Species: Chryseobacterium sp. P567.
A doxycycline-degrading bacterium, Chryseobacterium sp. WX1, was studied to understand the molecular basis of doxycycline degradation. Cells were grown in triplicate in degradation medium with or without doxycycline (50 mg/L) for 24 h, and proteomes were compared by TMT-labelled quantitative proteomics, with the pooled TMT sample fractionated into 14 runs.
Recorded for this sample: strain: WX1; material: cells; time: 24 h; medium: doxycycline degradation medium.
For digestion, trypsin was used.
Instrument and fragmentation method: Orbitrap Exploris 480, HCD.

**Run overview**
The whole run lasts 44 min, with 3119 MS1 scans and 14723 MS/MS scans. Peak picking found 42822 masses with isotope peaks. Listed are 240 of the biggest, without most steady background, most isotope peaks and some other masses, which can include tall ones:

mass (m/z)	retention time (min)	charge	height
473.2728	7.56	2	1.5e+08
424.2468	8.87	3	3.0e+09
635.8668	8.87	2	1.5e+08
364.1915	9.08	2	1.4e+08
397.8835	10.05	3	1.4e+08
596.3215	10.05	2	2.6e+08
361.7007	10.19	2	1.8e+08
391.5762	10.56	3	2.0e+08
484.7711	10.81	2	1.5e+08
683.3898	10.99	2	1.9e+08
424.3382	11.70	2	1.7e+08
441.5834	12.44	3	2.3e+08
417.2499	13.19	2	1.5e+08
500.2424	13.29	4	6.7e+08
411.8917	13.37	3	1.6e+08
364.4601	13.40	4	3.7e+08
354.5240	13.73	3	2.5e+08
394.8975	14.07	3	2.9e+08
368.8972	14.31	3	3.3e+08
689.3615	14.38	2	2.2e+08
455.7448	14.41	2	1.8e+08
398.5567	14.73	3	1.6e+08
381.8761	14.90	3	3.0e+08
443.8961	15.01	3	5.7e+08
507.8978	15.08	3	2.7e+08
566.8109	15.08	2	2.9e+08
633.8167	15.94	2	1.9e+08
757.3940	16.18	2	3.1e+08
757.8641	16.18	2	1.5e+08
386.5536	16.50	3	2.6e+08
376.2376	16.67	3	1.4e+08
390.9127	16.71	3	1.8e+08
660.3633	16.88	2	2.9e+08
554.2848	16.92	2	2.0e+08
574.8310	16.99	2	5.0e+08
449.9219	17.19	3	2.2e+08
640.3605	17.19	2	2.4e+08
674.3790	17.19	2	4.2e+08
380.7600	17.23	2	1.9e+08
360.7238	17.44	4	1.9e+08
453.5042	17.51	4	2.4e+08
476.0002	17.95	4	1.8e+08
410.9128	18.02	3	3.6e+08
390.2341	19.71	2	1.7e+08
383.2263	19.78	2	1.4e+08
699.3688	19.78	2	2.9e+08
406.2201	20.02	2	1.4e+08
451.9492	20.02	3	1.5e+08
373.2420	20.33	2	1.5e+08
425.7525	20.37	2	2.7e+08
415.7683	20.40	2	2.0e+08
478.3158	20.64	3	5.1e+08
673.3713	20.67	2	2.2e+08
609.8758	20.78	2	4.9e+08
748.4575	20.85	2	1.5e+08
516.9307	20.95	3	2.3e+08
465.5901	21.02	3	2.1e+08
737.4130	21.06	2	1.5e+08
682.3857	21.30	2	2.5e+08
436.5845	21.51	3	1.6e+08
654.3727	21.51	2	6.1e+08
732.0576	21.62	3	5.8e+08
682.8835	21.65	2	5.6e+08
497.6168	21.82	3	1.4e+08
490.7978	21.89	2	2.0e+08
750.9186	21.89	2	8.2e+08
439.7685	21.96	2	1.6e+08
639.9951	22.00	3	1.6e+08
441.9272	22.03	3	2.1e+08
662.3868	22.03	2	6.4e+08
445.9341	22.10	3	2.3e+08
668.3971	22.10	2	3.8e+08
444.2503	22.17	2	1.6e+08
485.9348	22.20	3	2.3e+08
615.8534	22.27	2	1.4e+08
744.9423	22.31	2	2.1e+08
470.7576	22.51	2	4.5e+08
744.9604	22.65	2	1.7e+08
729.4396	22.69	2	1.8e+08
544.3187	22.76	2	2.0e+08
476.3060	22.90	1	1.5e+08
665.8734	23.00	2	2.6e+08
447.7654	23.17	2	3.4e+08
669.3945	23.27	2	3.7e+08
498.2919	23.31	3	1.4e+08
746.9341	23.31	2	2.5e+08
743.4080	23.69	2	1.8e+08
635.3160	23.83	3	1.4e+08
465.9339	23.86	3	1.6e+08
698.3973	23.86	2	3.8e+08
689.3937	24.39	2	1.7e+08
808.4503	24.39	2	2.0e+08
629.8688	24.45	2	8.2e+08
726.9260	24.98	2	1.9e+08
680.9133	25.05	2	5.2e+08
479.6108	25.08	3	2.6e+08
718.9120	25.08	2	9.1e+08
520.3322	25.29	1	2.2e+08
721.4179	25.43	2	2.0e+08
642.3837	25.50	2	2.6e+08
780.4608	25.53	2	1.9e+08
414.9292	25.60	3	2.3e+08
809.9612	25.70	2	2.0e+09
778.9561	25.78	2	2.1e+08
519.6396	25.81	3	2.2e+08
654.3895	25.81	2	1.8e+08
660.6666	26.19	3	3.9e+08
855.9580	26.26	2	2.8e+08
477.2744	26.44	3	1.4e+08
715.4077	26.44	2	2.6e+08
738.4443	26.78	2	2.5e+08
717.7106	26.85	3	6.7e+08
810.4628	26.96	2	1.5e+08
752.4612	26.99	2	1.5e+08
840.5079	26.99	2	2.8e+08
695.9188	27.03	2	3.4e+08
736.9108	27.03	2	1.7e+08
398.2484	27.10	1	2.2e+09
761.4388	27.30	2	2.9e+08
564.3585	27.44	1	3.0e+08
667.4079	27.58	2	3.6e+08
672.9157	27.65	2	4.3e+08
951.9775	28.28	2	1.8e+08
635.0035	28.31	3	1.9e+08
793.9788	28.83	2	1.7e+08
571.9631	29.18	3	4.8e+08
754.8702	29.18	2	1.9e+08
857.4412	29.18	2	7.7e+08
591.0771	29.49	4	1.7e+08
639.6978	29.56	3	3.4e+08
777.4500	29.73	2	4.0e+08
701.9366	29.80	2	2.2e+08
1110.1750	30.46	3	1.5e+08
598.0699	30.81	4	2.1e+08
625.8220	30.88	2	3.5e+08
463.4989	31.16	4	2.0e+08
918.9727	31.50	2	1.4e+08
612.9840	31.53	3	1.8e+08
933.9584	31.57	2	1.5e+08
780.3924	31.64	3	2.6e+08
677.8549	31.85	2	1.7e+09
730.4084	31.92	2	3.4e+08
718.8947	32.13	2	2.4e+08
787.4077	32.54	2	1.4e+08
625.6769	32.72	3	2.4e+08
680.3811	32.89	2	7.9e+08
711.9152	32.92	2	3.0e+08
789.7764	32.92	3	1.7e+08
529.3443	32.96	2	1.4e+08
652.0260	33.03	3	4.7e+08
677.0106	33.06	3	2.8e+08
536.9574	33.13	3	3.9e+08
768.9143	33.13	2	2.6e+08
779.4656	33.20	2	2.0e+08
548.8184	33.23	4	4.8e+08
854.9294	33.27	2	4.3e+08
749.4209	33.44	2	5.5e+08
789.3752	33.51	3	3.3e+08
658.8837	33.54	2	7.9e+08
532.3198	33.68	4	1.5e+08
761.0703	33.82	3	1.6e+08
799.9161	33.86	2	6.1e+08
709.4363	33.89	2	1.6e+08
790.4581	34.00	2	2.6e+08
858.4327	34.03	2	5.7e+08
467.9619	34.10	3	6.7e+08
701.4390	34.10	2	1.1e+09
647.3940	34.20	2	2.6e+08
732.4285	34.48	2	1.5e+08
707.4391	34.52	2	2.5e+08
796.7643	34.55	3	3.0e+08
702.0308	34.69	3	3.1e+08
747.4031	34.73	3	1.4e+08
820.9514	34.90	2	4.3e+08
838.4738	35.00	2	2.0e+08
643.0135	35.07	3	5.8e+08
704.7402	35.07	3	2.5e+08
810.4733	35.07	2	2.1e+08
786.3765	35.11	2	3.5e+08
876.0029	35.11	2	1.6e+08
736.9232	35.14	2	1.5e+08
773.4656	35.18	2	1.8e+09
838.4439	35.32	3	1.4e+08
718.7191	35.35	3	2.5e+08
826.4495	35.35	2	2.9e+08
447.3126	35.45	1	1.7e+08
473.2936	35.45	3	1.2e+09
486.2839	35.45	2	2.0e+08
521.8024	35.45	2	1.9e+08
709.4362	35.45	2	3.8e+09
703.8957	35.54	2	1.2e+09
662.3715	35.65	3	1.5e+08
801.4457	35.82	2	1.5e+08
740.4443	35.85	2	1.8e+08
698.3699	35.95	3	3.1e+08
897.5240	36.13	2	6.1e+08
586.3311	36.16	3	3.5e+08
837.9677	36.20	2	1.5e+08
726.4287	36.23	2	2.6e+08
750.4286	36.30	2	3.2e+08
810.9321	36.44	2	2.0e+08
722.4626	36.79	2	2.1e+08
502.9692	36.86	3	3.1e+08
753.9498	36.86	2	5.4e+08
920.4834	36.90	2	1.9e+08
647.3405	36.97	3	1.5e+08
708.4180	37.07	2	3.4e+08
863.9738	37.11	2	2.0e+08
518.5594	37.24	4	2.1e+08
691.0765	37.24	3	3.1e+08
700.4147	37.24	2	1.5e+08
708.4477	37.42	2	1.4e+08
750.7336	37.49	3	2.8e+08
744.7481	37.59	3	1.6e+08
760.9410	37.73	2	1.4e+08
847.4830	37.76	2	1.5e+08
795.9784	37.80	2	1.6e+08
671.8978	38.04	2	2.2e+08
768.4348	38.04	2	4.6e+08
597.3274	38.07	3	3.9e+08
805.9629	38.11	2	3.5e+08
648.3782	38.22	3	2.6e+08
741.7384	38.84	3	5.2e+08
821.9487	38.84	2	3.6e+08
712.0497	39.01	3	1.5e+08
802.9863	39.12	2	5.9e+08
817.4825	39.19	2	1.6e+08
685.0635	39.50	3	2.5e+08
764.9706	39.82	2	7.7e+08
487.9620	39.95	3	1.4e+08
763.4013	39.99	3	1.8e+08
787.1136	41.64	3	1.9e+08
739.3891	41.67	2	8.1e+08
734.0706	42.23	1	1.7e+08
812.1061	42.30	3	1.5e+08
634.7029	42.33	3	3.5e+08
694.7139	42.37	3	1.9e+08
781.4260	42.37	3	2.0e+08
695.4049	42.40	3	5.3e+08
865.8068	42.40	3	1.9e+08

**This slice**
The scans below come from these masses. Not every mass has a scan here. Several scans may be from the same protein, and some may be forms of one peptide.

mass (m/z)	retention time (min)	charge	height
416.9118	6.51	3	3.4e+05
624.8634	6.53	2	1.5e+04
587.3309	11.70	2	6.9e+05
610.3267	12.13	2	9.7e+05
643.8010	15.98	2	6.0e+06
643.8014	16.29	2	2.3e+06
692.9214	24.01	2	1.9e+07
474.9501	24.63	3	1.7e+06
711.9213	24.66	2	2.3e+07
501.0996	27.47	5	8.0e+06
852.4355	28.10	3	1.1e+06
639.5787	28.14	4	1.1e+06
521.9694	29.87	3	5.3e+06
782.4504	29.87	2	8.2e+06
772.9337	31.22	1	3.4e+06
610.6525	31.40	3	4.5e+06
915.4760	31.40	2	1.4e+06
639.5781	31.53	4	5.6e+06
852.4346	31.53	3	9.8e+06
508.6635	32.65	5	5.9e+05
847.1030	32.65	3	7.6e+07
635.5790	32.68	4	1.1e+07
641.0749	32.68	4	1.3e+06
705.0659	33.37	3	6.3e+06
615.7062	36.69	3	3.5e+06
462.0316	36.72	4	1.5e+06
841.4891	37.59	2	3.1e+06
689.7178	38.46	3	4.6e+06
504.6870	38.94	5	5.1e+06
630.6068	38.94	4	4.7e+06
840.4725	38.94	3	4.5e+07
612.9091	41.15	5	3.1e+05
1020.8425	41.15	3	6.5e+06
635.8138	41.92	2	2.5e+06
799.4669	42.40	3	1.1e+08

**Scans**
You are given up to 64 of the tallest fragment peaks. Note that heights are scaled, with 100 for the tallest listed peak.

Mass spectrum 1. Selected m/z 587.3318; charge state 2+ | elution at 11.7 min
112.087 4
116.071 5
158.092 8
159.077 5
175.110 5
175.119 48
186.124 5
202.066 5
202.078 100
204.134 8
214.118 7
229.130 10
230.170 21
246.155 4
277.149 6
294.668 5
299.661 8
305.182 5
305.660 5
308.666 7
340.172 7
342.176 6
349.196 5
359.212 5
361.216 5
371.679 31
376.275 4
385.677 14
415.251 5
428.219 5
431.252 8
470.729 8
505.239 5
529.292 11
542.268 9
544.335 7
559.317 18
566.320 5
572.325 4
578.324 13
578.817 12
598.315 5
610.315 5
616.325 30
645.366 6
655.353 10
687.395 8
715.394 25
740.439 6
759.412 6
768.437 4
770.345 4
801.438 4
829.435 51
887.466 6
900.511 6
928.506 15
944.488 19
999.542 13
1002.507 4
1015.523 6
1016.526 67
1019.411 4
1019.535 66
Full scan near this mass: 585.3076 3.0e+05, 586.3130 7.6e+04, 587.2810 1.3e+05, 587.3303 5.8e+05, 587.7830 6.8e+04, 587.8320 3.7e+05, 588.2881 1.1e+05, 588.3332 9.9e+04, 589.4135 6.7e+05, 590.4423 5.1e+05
Sequences that fit:
* (tmt)-GQNSVNVAR, 99%
From: Toxic anion resistance protein (EU348_14695, A0A411DU48, Chryseobacterium indologenes)
Ion assignments:
* 175.119 = y_1
* 246.155 = y_2
* 645.366 = y_6
* 759.412 = y_7
* 887.466 = y_8
* 415.251 = b_2
* 529.292 = b_3
* 616.325 = b_4
* 715.394 = b_5
* 829.435 = b_6
* 928.506 = b_7
* 999.542 = b_8
* 158.092 = y_1-NH3
* 229.130 = y_2-NH3
* 598.315 = b_4-H2O
* 687.395 = a_5
* 801.438 = a_6
* 900.511 = a_7
* 578.324 = precursor-H2O^2+
* 578.817 = precursor-NH3^2+
* 112.087 = R-NH3 immonium
* 230.170 = cleaved tag

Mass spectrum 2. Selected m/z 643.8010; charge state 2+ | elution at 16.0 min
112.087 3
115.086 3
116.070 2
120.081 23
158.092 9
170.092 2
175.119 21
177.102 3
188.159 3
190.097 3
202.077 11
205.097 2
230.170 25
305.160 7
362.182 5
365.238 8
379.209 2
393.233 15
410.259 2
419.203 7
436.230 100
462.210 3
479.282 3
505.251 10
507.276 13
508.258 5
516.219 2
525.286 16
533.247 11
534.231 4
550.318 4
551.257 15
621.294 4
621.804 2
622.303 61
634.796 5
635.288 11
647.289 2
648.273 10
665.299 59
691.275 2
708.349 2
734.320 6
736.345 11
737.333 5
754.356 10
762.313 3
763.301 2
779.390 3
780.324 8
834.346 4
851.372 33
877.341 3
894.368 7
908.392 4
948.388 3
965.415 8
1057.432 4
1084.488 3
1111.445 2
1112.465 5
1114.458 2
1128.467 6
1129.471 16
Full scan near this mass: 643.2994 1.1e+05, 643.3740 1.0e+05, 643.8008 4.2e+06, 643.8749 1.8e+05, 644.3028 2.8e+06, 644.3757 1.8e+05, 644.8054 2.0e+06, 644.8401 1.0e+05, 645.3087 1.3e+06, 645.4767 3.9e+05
Sequences that fit:
* (tmt)-YNN(deam)NN(deam)GGFR, 99%
From: Prolyl-tRNA synthetase (EU348_08325, A0A411DLE5, Chryseobacterium indologenes)
Ion assignments:
* 175.119 = y_1
* 379.209 = y_3
* 436.230 = y_4
* 551.257 = y_5
* 665.299 = y_6
* 780.324 = y_7
* 894.368 = y_8
* 393.233 = b_1
* 507.276 = b_2
* 622.303 = b_3
* 736.345 = b_4
* 851.372 = b_5
* 908.392 = b_6
* 965.415 = b_7
* 158.092 = y_1-NH3
* 305.160 = y_2-NH3
* 362.182 = y_3-NH3
* 419.203 = y_4-NH3
* 534.231 = y_5-NH3
* 648.273 = y_6-NH3
* 763.301 = y_7-NH3
* 877.341 = y_8-NH3
* 834.346 = b_5-NH3
* 948.388 = b_7-NH3
* 365.238 = a_1
* 479.282 = a_2
* 708.349 = a_4
* 634.796 = precursor-H2O^2+
* 635.288 = precursor-NH3^2+
* 177.102 = internal GF-CO
* 205.097 = internal GF
* 112.087 = R-NH3 immonium
* 120.081 = F immonium
* 230.170 = cleaved tag

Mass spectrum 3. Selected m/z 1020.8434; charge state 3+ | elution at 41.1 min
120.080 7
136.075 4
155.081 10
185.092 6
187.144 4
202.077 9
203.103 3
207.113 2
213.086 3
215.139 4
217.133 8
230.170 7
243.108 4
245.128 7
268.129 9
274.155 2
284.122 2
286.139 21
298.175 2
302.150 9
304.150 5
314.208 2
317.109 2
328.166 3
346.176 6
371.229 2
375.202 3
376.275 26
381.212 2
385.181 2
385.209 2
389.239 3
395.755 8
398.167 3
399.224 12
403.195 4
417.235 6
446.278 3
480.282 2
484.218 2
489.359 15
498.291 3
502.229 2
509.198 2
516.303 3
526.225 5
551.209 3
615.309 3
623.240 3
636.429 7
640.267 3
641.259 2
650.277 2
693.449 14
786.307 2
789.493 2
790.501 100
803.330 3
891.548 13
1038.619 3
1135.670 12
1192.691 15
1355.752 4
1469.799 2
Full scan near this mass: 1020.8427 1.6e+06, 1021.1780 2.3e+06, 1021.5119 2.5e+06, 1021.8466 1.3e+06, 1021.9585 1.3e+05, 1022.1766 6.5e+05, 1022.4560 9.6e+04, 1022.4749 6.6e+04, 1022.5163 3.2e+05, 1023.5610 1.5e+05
Sequences that fit:
* TTTIVSFSNDPDANQNYGPFTPGFIK(tmt), 99%
From: ornithine aminotransferase (rocD, A0AAD0YWK2, Chryseobacterium indologenes)
Ion assignments:
* 376.275 = y_1
* 489.359 = y_2
* 636.429 = y_3
* 693.449 = y_4
* 790.501 = y_5
* 395.755 = y_5^2+
* 891.548 = y_6
* 446.278 = y_6^2+
* 1038.619 = y_7
* 1135.670 = y_8
* 1192.691 = y_9
* 1355.752 = y_10
* 1469.799 = y_11
* 203.103 = b_2
* 304.150 = b_3
* 417.235 = b_4
* 516.303 = b_5
* 185.092 = b_2-H2O
* 286.139 = b_3-H2O
* 399.224 = b_4-H2O
* 498.291 = b_5-H2O
* 389.239 = a_4
* 155.081 = internal GP
* 187.144 = internal TI-CO
* 213.086 = internal DP
* 215.139 = internal TI
* 217.133 = internal PF-CO
* 243.108 = internal NQ
* 245.128 = internal PF
* 284.122 = internal PDA
* 302.150 = internal GPF
* 314.208 = internal TIV
* 317.109 = internal SND
* 328.166 = internal PFT-H2O
* 346.176 = internal PFT
* 398.167 = internal PDAN
* 403.195 = internal GPFT
* 526.225 = internal PDANQ
* 640.267 = internal PDANQN
* 120.080 = F immonium
* 136.075 = Y immonium
* 230.170 = cleaved tag

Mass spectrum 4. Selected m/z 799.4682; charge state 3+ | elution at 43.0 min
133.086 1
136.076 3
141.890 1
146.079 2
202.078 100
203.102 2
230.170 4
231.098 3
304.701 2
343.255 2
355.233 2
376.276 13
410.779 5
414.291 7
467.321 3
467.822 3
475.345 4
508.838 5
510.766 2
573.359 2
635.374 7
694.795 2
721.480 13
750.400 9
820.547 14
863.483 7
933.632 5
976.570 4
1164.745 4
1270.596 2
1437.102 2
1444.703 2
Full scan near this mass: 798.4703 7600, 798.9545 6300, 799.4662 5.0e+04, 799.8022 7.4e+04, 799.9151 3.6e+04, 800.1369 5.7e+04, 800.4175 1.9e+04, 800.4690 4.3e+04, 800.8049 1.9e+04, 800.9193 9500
Sequences that fit:
* (tmt)-LAPPLVITEEQLLDC(cam)VK(tmt), 99%
From: a variant or close relative of ornithine aminotransferase (rocD, A0AAD0YWK2, Chryseobacterium indologenes)
Ion assignments:
* 376.276 = y_1
* 475.345 = y_2
* 635.374 = y_3
* 750.400 = y_4
* 863.483 = y_5
* 976.570 = y_6
* 343.255 = b_1
* 414.291 = b_2
* 721.480 = b_5
* 820.547 = b_6
* 933.632 = b_7
* 355.233 = internal QLL
* 230.170 = cleaved tag

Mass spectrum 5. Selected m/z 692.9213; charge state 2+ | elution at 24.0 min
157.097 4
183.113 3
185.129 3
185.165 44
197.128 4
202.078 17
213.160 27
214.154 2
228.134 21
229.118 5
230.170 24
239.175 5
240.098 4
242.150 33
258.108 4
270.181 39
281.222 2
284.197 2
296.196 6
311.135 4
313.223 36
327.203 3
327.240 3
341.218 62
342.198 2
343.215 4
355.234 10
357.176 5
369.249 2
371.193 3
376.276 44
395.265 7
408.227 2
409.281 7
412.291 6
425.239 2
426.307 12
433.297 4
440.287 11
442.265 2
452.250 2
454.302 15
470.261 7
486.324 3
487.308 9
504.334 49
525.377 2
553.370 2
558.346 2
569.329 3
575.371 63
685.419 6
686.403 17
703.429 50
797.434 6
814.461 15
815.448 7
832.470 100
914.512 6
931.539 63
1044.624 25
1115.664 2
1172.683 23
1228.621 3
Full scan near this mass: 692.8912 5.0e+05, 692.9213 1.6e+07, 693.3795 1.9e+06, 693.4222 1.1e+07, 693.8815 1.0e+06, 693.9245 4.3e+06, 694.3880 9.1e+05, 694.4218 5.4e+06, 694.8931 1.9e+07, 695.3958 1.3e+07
Sequences that fit:
* IVGALVEQAQK(tmt), 99%
From: ornithine aminotransferase (rocD, A0AAD0YWK2, Chryseobacterium indologenes)
Ion assignments:
* 376.276 = y_1
* 504.334 = y_2
* 575.371 = y_3
* 703.429 = y_4
* 832.470 = y_5
* 931.539 = y_6
* 1044.624 = y_7
* 1115.664 = y_8
* 1172.683 = y_9
* 213.160 = b_2
* 270.181 = b_3
* 341.218 = b_4
* 454.302 = b_5
* 553.370 = b_6
* 486.324 = y_2-H2O
* 487.308 = y_2-NH3
* 558.346 = y_3-NH3
* 685.419 = y_4-H2O
* 686.403 = y_4-NH3
* 814.461 = y_5-H2O
* 815.448 = y_5-NH3
* 408.227 = y_5-NH3^2+
* 914.512 = y_6-NH3
* 185.165 = a_2
* 313.223 = a_4
* 426.307 = a_5
* 525.377 = a_6
* 157.097 = internal VG
* 185.129 = internal AL
* 228.134 = internal VGA
* 229.118 = internal VE
* 240.098 = internal EQ-H2O
* 242.150 = internal GAL
* 258.108 = internal EQ
* 284.197 = internal ALV
* 357.176 = internal VEQ
* 470.261 = internal LVEQ
* 230.170 = cleaved tag

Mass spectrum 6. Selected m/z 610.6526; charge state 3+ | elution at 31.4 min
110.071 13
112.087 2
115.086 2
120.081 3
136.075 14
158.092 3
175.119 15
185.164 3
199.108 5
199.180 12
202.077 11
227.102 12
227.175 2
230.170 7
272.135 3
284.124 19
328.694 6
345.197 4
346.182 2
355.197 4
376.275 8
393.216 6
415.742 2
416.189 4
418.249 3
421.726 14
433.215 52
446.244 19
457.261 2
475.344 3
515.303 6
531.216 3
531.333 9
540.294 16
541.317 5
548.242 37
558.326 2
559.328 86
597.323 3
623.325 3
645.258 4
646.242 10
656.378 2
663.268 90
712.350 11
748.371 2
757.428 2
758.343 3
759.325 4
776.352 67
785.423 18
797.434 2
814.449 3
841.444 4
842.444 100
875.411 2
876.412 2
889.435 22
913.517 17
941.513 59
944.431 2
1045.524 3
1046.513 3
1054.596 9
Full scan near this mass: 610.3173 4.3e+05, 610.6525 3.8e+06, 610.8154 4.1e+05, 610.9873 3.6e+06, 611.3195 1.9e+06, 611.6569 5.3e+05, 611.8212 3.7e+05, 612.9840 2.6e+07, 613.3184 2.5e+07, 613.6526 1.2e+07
Sequences that fit:
* (tmt)-DTLPEGVIIN(deam)DSGNR, 99%
From: Prolyl-tRNA synthetase (EU348_08325, A0A411DLE5, Chryseobacterium indologenes)
Ion assignments:
* 175.119 = y_1
* 346.182 = y_3
* 433.215 = y_4
* 548.242 = y_5
* 663.268 = y_6
* 776.352 = y_7
* 889.435 = y_8
* 1045.524 = y_10
* 345.197 = b_1
* 446.244 = b_2
* 559.328 = b_3
* 656.378 = b_4
* 785.423 = b_5
* 842.444 = b_6
* 941.513 = b_7
* 1054.596 = b_8
* 158.092 = y_1-NH3
* 272.135 = y_2-NH3
* 416.189 = y_4-NH3
* 531.216 = y_5-NH3
* 645.258 = y_6-H2O
* 646.242 = y_6-NH3
* 758.343 = y_7-H2O
* 759.325 = y_7-NH3
* 541.317 = b_3-H2O
* 418.249 = a_2
* 531.333 = a_3
* 757.428 = a_5
* 814.449 = a_6
* 913.517 = a_7
* 199.108 = internal PE-CO
* 199.180 = internal II-CO
* 227.102 = internal PE
* 227.175 = internal II
* 284.124 = internal PEG
* 112.087 = R-NH3 immonium
* 230.170 = cleaved tag

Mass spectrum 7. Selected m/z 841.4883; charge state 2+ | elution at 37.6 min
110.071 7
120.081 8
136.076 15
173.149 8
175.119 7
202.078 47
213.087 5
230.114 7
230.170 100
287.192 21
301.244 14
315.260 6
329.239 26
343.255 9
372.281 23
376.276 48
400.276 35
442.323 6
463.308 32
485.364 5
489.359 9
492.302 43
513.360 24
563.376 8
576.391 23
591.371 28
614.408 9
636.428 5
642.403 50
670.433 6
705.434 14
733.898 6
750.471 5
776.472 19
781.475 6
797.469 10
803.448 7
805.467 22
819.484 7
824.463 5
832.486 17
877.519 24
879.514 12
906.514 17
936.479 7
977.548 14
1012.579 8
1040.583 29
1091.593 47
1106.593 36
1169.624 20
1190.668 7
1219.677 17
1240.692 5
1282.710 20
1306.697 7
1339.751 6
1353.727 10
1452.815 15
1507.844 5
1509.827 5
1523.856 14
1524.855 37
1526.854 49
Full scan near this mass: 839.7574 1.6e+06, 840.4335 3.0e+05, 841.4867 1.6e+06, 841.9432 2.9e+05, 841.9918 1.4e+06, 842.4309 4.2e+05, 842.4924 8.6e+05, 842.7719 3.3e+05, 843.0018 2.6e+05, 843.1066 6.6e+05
Sequences that fit:
* (tmt)-VYVPDENFLK(tmt), 90%
From: ornithine aminotransferase (rocD, A0AAD0YWK2, Chryseobacterium indologenes)
Ion assignments:
* 376.276 = y_1
* 489.359 = y_2
* 636.428 = y_3
* 750.471 = y_4
* 879.514 = y_5
* 1091.593 = y_7
* 1190.668 = y_8
* 1353.727 = y_9
* 329.239 = b_1
* 492.302 = b_2
* 591.371 = b_3
* 803.448 = b_5
* 1306.697 = b_9
* 301.244 = a_1
* 563.376 = a_3
* 120.081 = F immonium
* 136.076 = Y immonium
* 230.170 = cleaved tag

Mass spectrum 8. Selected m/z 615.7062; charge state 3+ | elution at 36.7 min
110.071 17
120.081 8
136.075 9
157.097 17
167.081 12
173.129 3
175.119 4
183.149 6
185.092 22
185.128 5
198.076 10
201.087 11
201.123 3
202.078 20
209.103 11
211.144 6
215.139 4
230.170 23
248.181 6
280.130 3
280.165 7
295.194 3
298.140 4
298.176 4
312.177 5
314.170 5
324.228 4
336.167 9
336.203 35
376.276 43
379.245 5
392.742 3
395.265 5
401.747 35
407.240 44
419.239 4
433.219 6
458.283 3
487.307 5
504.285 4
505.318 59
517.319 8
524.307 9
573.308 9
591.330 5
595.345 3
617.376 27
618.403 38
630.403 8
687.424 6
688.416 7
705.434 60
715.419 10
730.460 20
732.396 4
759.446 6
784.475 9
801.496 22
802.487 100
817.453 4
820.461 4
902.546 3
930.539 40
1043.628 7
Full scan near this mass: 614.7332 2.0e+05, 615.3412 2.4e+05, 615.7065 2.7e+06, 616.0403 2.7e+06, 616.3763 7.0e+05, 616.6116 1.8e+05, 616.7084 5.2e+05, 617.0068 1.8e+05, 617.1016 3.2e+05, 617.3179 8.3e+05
Sequences that fit:
* LVHAPVIAELPSLEK(tmt), 99%
From: non-specific protein-tyrosine kinase (EG352_10420, A0AAD1DWC8, Chryseobacterium indologenes)
Ion assignments:
* 376.276 = y_1
* 505.318 = y_2
* 618.403 = y_3
* 705.434 = y_4
* 802.487 = y_5
* 401.747 = y_5^2+
* 617.376 = b_6
* 730.460 = b_7
* 801.496 = b_8
* 930.539 = b_9
* 1043.628 = b_10
* 487.307 = y_2-H2O
* 687.424 = y_4-H2O
* 784.475 = y_5-H2O
* 392.742 = y_5-H2O^2+
* 902.546 = a_9
* 157.097 = internal PS-CO
* 167.081 = internal PS-H2O
* 173.129 = internal SL-CO
* 183.149 = internal LP-CO
* 185.092 = internal PS
* 185.128 = internal IA
* 201.087 = internal AE
* 201.123 = internal SL
* 209.103 = internal HA
* 211.144 = internal LP
* 280.165 = internal LPS-H2O
* 298.176 = internal LPS
* 314.170 = internal IAE
* 110.071 = H immonium
* 230.170 = cleaved tag

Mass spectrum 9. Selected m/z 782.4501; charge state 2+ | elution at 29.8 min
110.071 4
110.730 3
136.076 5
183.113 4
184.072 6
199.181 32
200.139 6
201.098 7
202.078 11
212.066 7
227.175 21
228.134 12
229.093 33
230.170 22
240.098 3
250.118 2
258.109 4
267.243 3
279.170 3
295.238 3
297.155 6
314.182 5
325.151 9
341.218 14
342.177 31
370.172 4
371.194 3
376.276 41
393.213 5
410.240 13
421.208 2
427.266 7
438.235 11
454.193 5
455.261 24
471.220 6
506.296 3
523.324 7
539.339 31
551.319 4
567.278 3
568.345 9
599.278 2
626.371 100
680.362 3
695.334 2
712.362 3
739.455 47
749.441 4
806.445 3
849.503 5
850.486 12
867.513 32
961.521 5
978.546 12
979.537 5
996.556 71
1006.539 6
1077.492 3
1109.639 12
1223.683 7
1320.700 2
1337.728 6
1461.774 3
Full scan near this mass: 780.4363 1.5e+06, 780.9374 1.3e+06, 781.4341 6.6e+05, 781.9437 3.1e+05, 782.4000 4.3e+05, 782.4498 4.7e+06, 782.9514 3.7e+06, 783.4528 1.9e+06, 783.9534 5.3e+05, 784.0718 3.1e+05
Sequences that fit:
* IINNIEQISYK(tmt), 99%
From: Toxic anion resistance protein (EU348_14695, A0A411DU48, Chryseobacterium indologenes)
Ion assignments:
* 376.276 = y_1
* 539.339 = y_2
* 626.371 = y_3
* 739.455 = y_4
* 867.513 = y_5
* 996.556 = y_6
* 1109.639 = y_7
* 1223.683 = y_8
* 1337.728 = y_9
* 227.175 = b_2
* 341.218 = b_3
* 455.261 = b_4
* 568.345 = b_5
* 849.503 = y_5-H2O
* 850.486 = y_5-NH3
* 978.546 = y_6-H2O
* 979.537 = y_6-NH3
* 1320.700 = y_9-NH3
* 438.235 = b_4-NH3
* 551.319 = b_5-NH3
* 680.362 = b_6-NH3
* 199.181 = a_2
* 427.266 = a_4
* 200.139 = internal IN-CO
* 201.098 = internal NN-CO
* 228.134 = internal IN
* 229.093 = internal NN
* 240.098 = internal EQ-H2O
* 258.109 = internal EQ
* 342.177 = internal INN
* 371.194 = internal IEQ
* 471.220 = internal NNIE
* 136.076 = Y immonium
* 230.170 = cleaved tag

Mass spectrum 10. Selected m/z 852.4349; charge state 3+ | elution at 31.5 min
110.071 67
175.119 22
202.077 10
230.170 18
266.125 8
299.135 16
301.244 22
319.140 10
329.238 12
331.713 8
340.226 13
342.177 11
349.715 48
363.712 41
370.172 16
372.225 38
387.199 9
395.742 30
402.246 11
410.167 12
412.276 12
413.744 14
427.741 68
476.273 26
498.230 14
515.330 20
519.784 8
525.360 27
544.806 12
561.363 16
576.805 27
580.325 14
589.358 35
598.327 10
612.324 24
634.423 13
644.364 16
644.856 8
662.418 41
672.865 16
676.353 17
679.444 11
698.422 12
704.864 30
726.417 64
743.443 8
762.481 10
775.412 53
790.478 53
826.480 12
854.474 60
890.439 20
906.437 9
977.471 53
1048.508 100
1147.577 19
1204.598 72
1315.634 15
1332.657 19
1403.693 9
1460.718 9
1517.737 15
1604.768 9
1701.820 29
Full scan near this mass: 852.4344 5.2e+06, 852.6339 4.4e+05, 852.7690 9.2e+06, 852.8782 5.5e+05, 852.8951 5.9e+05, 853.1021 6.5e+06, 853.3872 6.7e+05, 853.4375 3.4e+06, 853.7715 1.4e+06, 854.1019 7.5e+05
Sequences that fit:
* (tmt)-VM(ox)IHQPSGGAQGVASDMEINLR, 99%
From: ATP-dependent Clp protease proteolytic subunit (clpP, A0A0N0ZYY9, Chryseobacterium indologenes)
Ion assignments:
* 175.119 = y_1
* 402.246 = y_3
* 515.330 = y_4
* 775.412 = y_6
* 890.439 = y_7
* 977.471 = y_8
* 1048.508 = y_9
* 1147.577 = y_10
* 1204.598 = y_11
* 1332.657 = y_12
* 1403.693 = y_13
* 1460.718 = y_14
* 1517.737 = y_15
* 1604.768 = y_16
* 1701.820 = y_17
* 329.238 = b_1
* 476.273 = b_2
* 589.358 = b_3
* 726.417 = b_4
* 363.712 = b_4^2+
* 854.474 = b_5
* 427.741 = b_5^2+
* 519.784 = b_7^2+
* 576.805 = b_9^2+
* 612.324 = b_10^2+
* 676.353 = b_11^2+
* 704.864 = b_12^2+
* 1315.634 = y_12-NH3
* 906.437 = y_18-H2O^2+
* 412.276 = b_2-CH4SO
* 525.360 = b_3-CH4SO
* 662.418 = b_4-CH4SO
* 790.478 = b_5-CH4SO
* 301.244 = a_1
* 561.363 = a_3
* 698.422 = a_4
* 826.480 = a_5
* 266.125 = internal HQ
* 299.135 = internal PSGG
* 370.172 = internal QPSG
* 498.230 = internal PSGGAQ
* 110.071 = H immonium
* 230.170 = cleaved tag

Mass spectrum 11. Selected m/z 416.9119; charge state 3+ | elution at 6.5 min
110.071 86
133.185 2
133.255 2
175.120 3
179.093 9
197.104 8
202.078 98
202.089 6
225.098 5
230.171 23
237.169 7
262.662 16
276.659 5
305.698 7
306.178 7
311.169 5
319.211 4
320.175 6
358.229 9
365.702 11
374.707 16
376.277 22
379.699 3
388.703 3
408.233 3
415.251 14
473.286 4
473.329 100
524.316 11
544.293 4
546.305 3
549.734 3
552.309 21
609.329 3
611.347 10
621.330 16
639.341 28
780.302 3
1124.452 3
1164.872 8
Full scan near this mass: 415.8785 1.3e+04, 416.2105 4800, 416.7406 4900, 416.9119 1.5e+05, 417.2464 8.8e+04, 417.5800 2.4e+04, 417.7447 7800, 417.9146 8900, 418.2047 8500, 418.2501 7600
Sequences that fit:
* (tmt)-QGHSHPK(tmt), 99%
From: ornithine aminotransferase (rocD, A0AAD0YWK2, Chryseobacterium indologenes)
Ion assignments:
* 376.277 = y_1
* 473.329 = y_2
* 237.169 = y_2^2+
* 305.698 = y_3^2+
* 358.229 = b_1
* 415.251 = b_2
* 552.309 = b_3
* 276.659 = b_3^2+
* 639.341 = b_4
* 320.175 = b_4^2+
* 388.703 = b_5^2+
* 621.330 = b_4-H2O
* 311.169 = b_4-H2O^2+
* 379.699 = b_5-H2O^2+
* 524.316 = a_3
* 611.347 = a_4
* 197.104 = internal HS-CO
* 225.098 = internal HS
* 110.071 = H immonium
* 230.171 = cleaved tag

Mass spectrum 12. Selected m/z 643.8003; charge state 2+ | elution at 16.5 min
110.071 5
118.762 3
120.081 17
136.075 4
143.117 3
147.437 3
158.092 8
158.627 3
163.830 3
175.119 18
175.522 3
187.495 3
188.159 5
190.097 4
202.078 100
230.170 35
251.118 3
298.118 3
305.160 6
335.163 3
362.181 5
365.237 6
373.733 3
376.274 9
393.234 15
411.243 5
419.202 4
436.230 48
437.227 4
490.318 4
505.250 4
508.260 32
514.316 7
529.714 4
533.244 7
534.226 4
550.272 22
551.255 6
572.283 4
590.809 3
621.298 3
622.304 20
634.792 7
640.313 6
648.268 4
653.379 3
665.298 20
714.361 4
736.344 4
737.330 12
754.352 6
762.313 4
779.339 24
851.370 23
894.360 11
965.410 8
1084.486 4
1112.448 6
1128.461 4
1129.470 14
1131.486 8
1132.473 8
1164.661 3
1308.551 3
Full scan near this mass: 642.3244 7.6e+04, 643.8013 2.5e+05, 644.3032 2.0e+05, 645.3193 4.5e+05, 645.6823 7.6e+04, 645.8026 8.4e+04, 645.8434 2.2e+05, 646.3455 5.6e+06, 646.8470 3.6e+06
Same precursor as scan 2. A modification may sit on another residue here, which would move the fragments between the two sites. The peaks in common include that scan's b_4, b_5, b_7, y_1, y_4, y_5, y_6 and y_8.
Sequences that fit:
* (tmt)-YN(deam)NNN(deam)GGFR, 98%
From: Prolyl-tRNA synthetase (EU348_08325, A0A411DLE5, Chryseobacterium indologenes)
Ion assignments:
* 175.119 = y_1
* 436.230 = y_4
* 551.255 = y_5
* 665.298 = y_6
* 779.339 = y_7
* 894.360 = y_8
* 393.234 = b_1
* 508.260 = b_2
* 622.304 = b_3
* 736.344 = b_4
* 851.370 = b_5
* 965.410 = b_7
* 158.092 = y_1-NH3
* 305.160 = y_2-NH3
* 362.181 = y_3-NH3
* 419.202 = y_4-NH3
* 534.226 = y_5-NH3
* 648.268 = y_6-NH3
* 762.313 = y_7-NH3
* 365.237 = a_1
* 634.792 = precursor-H2O^2+
* 120.081 = F immonium
* 136.075 = Y immonium
* 230.170 = cleaved tag

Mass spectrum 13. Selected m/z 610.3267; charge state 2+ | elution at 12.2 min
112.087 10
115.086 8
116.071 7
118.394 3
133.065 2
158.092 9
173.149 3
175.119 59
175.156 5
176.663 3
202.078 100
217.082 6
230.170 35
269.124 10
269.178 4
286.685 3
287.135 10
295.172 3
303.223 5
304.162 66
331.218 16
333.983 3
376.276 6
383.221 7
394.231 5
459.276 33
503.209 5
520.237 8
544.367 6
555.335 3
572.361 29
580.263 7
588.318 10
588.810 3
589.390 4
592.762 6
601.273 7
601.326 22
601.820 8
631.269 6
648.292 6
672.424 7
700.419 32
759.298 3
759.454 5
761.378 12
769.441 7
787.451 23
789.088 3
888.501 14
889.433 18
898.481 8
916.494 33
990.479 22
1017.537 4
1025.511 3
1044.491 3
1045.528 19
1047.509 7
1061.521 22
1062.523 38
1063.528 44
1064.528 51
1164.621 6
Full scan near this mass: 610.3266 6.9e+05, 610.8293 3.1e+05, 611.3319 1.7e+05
Sequences that fit:
* (tmt)-TQLQSEER, 99%
From: Toxic anion resistance protein (EU348_14695, A0A411DU48, Chryseobacterium indologenes)
Ion assignments:
* 175.119 = y_1
* 304.162 = y_2
* 520.237 = y_4
* 648.292 = y_5
* 761.378 = y_6
* 889.433 = y_7
* 331.218 = b_1
* 459.276 = b_2
* 572.361 = b_3
* 700.419 = b_4
* 787.451 = b_5
* 916.494 = b_6
* 1045.528 = b_7
* 158.092 = y_1-NH3
* 287.135 = y_2-NH3
* 503.209 = y_4-NH3
* 631.269 = y_5-NH3
* 555.335 = b_3-NH3
* 769.441 = b_5-H2O
* 898.481 = b_6-H2O
* 303.223 = a_1
* 544.367 = a_3
* 672.424 = a_4
* 759.454 = a_5
* 888.501 = a_6
* 1017.537 = a_7
* 601.326 = precursor-H2O^2+
* 601.820 = precursor-NH3^2+
* 217.082 = internal SE
* 112.087 = R-NH3 immonium
* 230.170 = cleaved tag

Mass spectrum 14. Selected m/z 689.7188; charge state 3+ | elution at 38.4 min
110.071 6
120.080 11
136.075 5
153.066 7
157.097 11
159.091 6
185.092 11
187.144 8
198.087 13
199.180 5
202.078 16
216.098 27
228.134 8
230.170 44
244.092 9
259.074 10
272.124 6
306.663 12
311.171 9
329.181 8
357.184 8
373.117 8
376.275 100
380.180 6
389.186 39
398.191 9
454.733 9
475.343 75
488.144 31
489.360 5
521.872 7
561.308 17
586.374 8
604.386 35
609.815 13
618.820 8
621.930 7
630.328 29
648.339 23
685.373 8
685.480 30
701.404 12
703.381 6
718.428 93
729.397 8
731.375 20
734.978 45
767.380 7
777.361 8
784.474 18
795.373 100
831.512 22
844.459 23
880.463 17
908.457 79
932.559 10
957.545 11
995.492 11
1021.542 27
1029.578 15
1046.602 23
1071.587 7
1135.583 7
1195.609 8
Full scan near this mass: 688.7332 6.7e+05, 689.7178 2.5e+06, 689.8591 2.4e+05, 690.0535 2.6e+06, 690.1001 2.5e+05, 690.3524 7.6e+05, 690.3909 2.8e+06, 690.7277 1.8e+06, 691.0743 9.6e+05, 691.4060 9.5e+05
Sequences that fit:
* (tmt)-ETTSM(ox)LINTLNEVK(tmt), 99%
From: Toxic anion resistance protein (EU348_14695, A0A411DU48, Chryseobacterium indologenes)
Ion assignments:
* 376.275 = y_1
* 475.343 = y_2
* 604.386 = y_3
* 718.428 = y_4
* 831.512 = y_5
* 932.559 = y_6
* 1046.602 = y_7
* 561.308 = b_3
* 648.339 = b_4
* 795.373 = b_5
* 908.457 = b_6
* 1021.542 = b_7
* 1135.583 = b_8
* 586.374 = y_3-H2O
* 701.404 = y_4-NH3
* 1029.578 = y_7-NH3
* 630.328 = b_4-H2O
* 731.375 = b_5-CH4SO
* 777.361 = b_5-H2O
* 844.459 = b_6-CH4SO
* 957.545 = b_7-CH4SO
* 1071.587 = b_8-CH4SO
* 767.380 = a_5
* 880.463 = a_6
* 198.087 = internal NT-H2O
* 216.098 = internal NT
* 228.134 = internal IN
* 244.092 = internal NE
* 311.171 = internal INT-H2O
* 329.181 = internal INT
* 230.170 = cleaved tag

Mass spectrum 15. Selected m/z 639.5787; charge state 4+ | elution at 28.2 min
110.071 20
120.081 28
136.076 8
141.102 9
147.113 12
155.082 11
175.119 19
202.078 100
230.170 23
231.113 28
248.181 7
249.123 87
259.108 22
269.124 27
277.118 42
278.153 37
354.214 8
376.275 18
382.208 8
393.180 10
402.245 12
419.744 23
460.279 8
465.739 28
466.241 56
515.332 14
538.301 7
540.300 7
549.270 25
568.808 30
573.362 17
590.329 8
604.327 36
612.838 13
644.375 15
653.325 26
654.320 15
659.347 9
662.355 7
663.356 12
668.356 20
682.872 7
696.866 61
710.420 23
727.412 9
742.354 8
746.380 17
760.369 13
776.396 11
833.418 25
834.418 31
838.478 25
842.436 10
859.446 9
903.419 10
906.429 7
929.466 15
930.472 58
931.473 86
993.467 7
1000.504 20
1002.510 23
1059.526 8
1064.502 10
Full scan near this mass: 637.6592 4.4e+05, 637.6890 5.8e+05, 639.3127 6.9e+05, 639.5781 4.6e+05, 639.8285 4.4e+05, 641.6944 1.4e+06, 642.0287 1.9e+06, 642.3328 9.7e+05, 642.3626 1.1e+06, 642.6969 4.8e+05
Same neutral mass as scan 10, in a different charge state, but 3 min earlier. A modification may sit on another residue here, which would move the fragments between the two sites. Shared peaks include scan 10's y_1, y_3 and y_4.
Sequences that fit:
* (tmt)-VMIHQPSGGAQGVASDM(ox)EINLR, 99%
From: ATP-dependent Clp protease proteolytic subunit (clpP, A0A0N0ZYY9, Chryseobacterium indologenes)
Ion assignments:
* 175.119 = y_1
* 402.245 = y_3
* 515.332 = y_4
* 644.375 = y_5
* 906.429 = y_7
* 993.467 = y_8
* 1064.502 = y_9
* 460.279 = b_2
* 573.362 = b_3
* 710.420 = b_4
* 838.478 = b_5
* 419.744 = b_5^2+
* 540.300 = b_8^2+
* 568.808 = b_9^2+
* 604.327 = b_10^2+
* 668.356 = b_11^2+
* 696.866 = b_12^2+
* 727.412 = y_6-CH4SO
* 842.436 = y_7-CH4SO
* 929.466 = y_8-CH4SO
* 1000.504 = y_9-CH4SO
* 659.347 = b_11-H2O^2+
* 110.071 = H immonium
* 230.170 = cleaved tag

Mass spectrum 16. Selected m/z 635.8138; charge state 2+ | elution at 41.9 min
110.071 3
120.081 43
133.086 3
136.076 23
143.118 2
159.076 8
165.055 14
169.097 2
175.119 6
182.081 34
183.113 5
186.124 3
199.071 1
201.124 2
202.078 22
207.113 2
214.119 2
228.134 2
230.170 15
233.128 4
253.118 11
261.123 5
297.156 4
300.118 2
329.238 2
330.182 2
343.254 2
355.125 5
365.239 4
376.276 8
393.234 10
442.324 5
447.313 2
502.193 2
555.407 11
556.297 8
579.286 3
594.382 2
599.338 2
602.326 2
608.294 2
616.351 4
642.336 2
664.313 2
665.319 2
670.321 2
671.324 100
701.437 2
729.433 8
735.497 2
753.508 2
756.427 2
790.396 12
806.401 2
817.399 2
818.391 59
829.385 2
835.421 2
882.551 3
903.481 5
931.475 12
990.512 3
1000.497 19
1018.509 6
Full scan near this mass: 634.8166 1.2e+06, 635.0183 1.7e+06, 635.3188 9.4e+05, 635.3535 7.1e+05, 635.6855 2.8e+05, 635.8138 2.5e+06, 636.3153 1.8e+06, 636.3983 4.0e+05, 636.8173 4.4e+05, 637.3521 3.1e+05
Sequences that fit:
* (tmt)-YYDFLSAY, 99%
From: ornithine aminotransferase (rocD, A0AAD0YWK2, Chryseobacterium indologenes)
Ion assignments:
* 182.081 = y_1
* 253.118 = y_2
* 393.234 = b_1
* 556.297 = b_2
* 671.324 = b_3
* 818.391 = b_4
* 931.475 = b_5
* 1018.509 = b_6
* 1000.497 = b_6-H2O
* 365.239 = a_1
* 790.396 = a_4
* 903.481 = a_5
* 990.512 = a_6
* 159.076 = internal SA
* 183.113 = internal LS-H2O
* 201.124 = internal LS
* 120.081 = F immonium
* 136.076 = Y immonium
* 230.170 = cleaved tag

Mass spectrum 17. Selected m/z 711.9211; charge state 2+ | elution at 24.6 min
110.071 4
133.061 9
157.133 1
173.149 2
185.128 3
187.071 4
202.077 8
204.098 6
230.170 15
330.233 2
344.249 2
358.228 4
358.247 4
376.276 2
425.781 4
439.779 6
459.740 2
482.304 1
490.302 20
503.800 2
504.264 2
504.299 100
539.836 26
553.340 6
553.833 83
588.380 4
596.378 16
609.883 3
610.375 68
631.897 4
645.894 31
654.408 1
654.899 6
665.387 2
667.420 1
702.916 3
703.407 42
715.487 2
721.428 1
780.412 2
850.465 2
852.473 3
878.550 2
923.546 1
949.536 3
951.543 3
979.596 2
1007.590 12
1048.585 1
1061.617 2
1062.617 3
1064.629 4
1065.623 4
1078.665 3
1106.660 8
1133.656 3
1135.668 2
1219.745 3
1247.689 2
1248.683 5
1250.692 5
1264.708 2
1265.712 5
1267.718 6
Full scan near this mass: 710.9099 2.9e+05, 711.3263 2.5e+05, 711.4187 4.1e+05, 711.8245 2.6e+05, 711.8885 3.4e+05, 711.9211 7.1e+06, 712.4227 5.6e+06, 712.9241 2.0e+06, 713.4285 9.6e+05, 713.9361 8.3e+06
Sequences that fit:
* (tmt)-QK(tmt)YEVLAN, 99%
From: Toxic anion resistance protein (EU348_14695, A0A411DU48, Chryseobacterium indologenes)
Ion assignments:
* 133.061 = y_1
* 204.098 = y_2
* 1065.623 = y_7
* 358.228 = b_1
* 715.487 = b_2
* 878.550 = b_3
* 1007.590 = b_4
* 504.299 = b_4^2+
* 1106.660 = b_5
* 553.833 = b_5^2+
* 1219.745 = b_6
* 610.375 = b_6^2+
* 645.894 = b_7^2+
* 187.071 = y_2-NH3
* 1048.585 = y_7-NH3
* 330.233 = a_1
* 979.596 = a_4
* 1078.665 = a_5
* 702.916 = precursor-H2O^2+
* 703.407 = precursor-NH3^2+
* 157.133 = internal LA-CO
* 185.128 = internal LA
* 230.170 = cleaved tag

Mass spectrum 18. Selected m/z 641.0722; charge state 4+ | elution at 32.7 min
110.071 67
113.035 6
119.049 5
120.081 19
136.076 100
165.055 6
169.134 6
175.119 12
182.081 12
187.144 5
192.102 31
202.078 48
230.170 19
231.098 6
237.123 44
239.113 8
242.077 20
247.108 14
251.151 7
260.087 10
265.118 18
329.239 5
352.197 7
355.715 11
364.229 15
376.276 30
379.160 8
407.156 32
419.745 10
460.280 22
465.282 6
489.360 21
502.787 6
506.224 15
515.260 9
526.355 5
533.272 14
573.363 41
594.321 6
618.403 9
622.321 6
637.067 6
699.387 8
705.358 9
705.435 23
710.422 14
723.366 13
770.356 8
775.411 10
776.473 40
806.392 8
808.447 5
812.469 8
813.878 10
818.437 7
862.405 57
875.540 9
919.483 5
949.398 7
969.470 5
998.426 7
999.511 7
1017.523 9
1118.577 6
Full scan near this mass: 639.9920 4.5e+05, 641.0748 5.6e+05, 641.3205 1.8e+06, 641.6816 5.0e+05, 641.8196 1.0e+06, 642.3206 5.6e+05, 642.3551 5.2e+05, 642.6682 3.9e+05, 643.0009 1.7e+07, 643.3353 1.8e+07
Sequences that fit:
* (tmt)-VMIHQPSGGAQGVASDMEINLR, carrying a sodium ion in place of a proton (+21.982 Da) at an undetermined site, 40%
From: ATP-dependent Clp protease proteolytic subunit (clpP, A0A0N0ZYY9, Chryseobacterium indologenes), if the peptide is right
Ion assignments:
* 175.119 = y_1
* 775.411 = y_6
* 770.356 = y_15^2+
* 813.878 = y_16^2+
* 862.405 = y_17^2+
* 329.239 = b_1
* 460.280 = b_2
* 573.363 = b_3
* 710.422 = b_4
* 355.715 = b_4^2+
* 419.745 = b_5^2+
* 110.071 = H immonium
* 230.170 = cleaved tag

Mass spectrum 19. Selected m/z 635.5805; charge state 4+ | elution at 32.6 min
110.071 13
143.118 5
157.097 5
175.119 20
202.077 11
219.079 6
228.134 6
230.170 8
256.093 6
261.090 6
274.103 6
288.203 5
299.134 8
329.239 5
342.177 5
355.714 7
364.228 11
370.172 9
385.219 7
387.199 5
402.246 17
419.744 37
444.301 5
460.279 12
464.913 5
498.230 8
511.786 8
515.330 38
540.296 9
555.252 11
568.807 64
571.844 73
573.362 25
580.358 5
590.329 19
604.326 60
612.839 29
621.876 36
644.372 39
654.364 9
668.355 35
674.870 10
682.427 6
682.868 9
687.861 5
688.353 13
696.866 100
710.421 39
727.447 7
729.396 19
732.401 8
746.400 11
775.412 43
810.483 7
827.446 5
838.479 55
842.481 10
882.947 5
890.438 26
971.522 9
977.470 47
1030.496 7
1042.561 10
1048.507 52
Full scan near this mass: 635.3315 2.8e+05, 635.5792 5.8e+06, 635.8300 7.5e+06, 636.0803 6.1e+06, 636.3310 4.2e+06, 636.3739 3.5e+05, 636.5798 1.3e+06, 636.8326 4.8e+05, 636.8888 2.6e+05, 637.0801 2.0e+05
Against scan 10, this peptide measures about 15.99 Da lighter. The peaks in common include scan 10's b_1, y_1, y_3, y_4, y_6, y_7, y_8 and y_9. Moved by the same mass, divided by the ion's charge: scan 10's b_2 to 460.279, b_3 to 573.362, b_4 to 710.421, b_4^2+ to 355.714, b_5 to 838.479.
Sequences that fit:
* (tmt)-VMIHQPSGGAQGVASDMEINLR, 99%
From: ATP-dependent Clp protease proteolytic subunit (clpP, A0A0N0ZYY9, Chryseobacterium indologenes)
Ion assignments:
* 175.119 = y_1
* 288.203 = y_2
* 402.246 = y_3
* 515.330 = y_4
* 644.372 = y_5
* 775.412 = y_6
* 890.438 = y_7
* 977.470 = y_8
* 1048.507 = y_9
* 329.239 = b_1
* 460.279 = b_2
* 573.362 = b_3
* 710.421 = b_4
* 355.714 = b_4^2+
* 838.479 = b_5
* 419.744 = b_5^2+
* 511.786 = b_7^2+
* 540.296 = b_8^2+
* 568.807 = b_9^2+
* 604.326 = b_10^2+
* 668.355 = b_11^2+
* 696.866 = b_12^2+
* 746.400 = b_13^2+
* 882.947 = b_16^2+
* 385.219 = y_3-NH3
* 1030.496 = y_9-H2O
* 687.861 = b_12-H2O^2+
* 688.353 = b_12-NH3^2+
* 682.427 = a_4
* 810.483 = a_5
* 157.097 = internal GV
* 228.134 = internal IN
* 256.093 = internal ASD-H2O
* 261.090 = internal ME
* 274.103 = internal ASD
* 299.134 = internal PSGG
* 370.172 = internal QPSG
* 498.230 = internal PSGGAQ
* 110.071 = H immonium
* 230.170 = cleaved tag

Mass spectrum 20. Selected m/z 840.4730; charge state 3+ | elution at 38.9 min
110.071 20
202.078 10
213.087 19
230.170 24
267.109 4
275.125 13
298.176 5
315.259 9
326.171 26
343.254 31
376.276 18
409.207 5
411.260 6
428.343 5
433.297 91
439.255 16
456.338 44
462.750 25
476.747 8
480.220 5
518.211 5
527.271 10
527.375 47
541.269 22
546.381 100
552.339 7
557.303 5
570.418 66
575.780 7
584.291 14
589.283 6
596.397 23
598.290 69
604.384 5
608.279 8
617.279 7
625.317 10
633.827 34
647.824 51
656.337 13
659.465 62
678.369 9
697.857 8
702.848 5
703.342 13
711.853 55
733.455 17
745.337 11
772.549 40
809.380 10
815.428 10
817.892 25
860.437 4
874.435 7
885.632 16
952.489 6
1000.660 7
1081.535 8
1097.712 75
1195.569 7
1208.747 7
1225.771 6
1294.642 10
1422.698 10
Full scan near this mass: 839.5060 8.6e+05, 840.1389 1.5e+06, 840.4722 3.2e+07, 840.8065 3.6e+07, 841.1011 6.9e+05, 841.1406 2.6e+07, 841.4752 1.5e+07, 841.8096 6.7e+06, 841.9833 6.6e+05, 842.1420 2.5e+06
Sequences that fit:
* (tmt)-LIAC(triox)HHENVQPDILILGK(tmt), 90%
From: ornithine aminotransferase (rocD, A0AAD0YWK2, Chryseobacterium indologenes)
Ion assignments:
* 376.276 = y_1
* 433.297 = y_2
* 546.381 = y_3
* 659.465 = y_4
* 772.549 = y_5
* 885.632 = y_6
* 1000.660 = y_7
* 1097.712 = y_8
* 1225.771 = y_9
* 343.254 = b_1
* 456.338 = b_2
* 527.375 = b_3
* 678.369 = b_4
* 815.428 = b_5
* 952.489 = b_6
* 476.747 = b_6^2+
* 1081.535 = b_7
* 541.269 = b_7^2+
* 1195.569 = b_8
* 598.290 = b_8^2+
* 1294.642 = b_9
* 647.824 = b_9^2+
* 1422.698 = b_10
* 711.853 = b_10^2+
* 817.892 = b_12^2+
* 874.435 = b_13^2+
* 1208.747 = y_9-NH3
* 604.384 = y_9-H2O^2+
* 589.283 = b_8-H2O^2+
* 702.848 = b_10-H2O^2+
* 703.342 = b_10-NH3^2+
* 809.380 = b_12-NH3^2+
* 315.259 = a_1
* 428.343 = a_2
* 213.087 = internal PD
* 267.109 = internal HE
* 275.125 = internal HH
* 326.171 = internal PDI
* 439.255 = internal PDIL
* 480.220 = internal HENV
* 518.211 = internal HHEN
* 552.339 = internal PDILI
* 110.071 = H immonium
* 230.170 = cleaved tag

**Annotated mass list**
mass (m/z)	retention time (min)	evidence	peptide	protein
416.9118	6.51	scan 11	(tmt)-QGHSHPK(tmt)	rocD
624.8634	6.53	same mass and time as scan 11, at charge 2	(tmt)-QGHSHPK(tmt)	rocD
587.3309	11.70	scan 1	(tmt)-GQNSVNVAR	Toxic anion resistance protein (A0A411DU48)
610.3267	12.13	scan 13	(tmt)-TQLQSEER	Toxic anion resistance protein (A0A411DU48)
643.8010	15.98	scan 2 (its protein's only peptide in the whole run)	(tmt)-YNN(deam)NN(deam)GGFR	Prolyl-tRNA synthetase (A0A411DLE5) (rests on one peptide)
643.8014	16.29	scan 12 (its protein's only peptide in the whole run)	(tmt)-YN(deam)NNN(deam)GGFR	Prolyl-tRNA synthetase (A0A411DLE5) (rests on one peptide)
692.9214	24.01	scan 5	IVGALVEQAQK(tmt)	rocD
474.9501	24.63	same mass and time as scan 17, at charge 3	(tmt)-QK(tmt)YEVLAN	Toxic anion resistance protein (A0A411DU48)
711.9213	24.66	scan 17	(tmt)-QK(tmt)YEVLAN	Toxic anion resistance protein (A0A411DU48)
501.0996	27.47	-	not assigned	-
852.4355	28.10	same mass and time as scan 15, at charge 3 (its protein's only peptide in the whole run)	(tmt)-VMIHQPSGGAQGVASDM(ox)EINLR	clpP (rests on one peptide)
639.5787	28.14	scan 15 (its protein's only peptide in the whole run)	(tmt)-VMIHQPSGGAQGVASDM(ox)EINLR	clpP (rests on one peptide)
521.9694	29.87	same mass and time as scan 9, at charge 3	IINNIEQISYK(tmt)	Toxic anion resistance protein (A0A411DU48)
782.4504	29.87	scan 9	IINNIEQISYK(tmt)	Toxic anion resistance protein (A0A411DU48)
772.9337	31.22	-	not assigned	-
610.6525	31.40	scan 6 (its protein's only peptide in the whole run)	(tmt)-DTLPEGVIIN(deam)DSGNR	Prolyl-tRNA synthetase (A0A411DLE5) (rests on one peptide)
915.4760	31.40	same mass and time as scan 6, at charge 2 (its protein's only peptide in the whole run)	(tmt)-DTLPEGVIIN(deam)DSGNR	Prolyl-tRNA synthetase (A0A411DLE5) (rests on one peptide)
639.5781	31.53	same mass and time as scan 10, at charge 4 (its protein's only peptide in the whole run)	(tmt)-VM(ox)IHQPSGGAQGVASDMEINLR	clpP (rests on one peptide)
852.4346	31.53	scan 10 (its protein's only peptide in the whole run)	(tmt)-VM(ox)IHQPSGGAQGVASDMEINLR	clpP (rests on one peptide)
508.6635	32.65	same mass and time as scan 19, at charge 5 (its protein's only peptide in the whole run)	(tmt)-VMIHQPSGGAQGVASDMEINLR	clpP (rests on one peptide)
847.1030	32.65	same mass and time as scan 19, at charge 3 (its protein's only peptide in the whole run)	(tmt)-VMIHQPSGGAQGVASDMEINLR	clpP (rests on one peptide)
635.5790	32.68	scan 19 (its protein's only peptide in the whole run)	(tmt)-VMIHQPSGGAQGVASDMEINLR	clpP (rests on one peptide)
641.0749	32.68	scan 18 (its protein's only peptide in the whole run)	(tmt)-VMIHQPSGGAQGVASDMEINLR plus a sodium ion in place of a proton (+21.982 Da), site not determined (only a guess)	clpP, if the peptide is right (rests on one peptide)
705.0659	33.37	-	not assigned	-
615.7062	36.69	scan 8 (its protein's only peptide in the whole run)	LVHAPVIAELPSLEK(tmt)	non-specific protein-tyrosine kinase (A0AAD1DWC8) (rests on one peptide)
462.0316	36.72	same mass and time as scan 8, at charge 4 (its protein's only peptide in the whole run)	LVHAPVIAELPSLEK(tmt)	non-specific protein-tyrosine kinase (A0AAD1DWC8) (rests on one peptide)
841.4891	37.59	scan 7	(tmt)-VYVPDENFLK(tmt)	rocD
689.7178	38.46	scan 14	(tmt)-ETTSM(ox)LINTLNEVK(tmt)	Toxic anion resistance protein (A0A411DU48)
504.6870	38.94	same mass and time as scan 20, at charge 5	(tmt)-LIAC(triox)HHENVQPDILILGK(tmt)	rocD
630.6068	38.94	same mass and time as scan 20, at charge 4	(tmt)-LIAC(triox)HHENVQPDILILGK(tmt)	rocD
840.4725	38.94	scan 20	(tmt)-LIAC(triox)HHENVQPDILILGK(tmt)	rocD
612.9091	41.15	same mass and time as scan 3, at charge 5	TTTIVSFSNDPDANQNYGPFTPGFIK(tmt)	rocD
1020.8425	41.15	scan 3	TTTIVSFSNDPDANQNYGPFTPGFIK(tmt)	rocD
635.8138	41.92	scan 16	(tmt)-YYDFLSAY	rocD
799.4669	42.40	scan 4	(tmt)-LAPPLVITEEQLLDC(cam)VK(tmt)	a variant or close relative of rocD

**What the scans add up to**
- Scans 1, 9, 13, 14 and 17: 5 peptides of Toxic anion resistance protein (EU348_14695, A0A411DU48, Chryseobacterium indologenes). These scans cover residues 28-43, 134-144, 301-309 and 323-336 of its 366 residues.
- Scans 2, 6 and 12: 2 peptides of Prolyl-tRNA synthetase (EU348_08325, A0A411DLE5, Chryseobacterium indologenes). These scans cover residues 50-64 and 317-325 of its 366 residues.
- Scans 3, 4, 5, 7, 11, 16 and 20: 7 peptides of ornithine aminotransferase (rocD, A0AAD0YWK2, Chryseobacterium indologenes) or of its close relatives.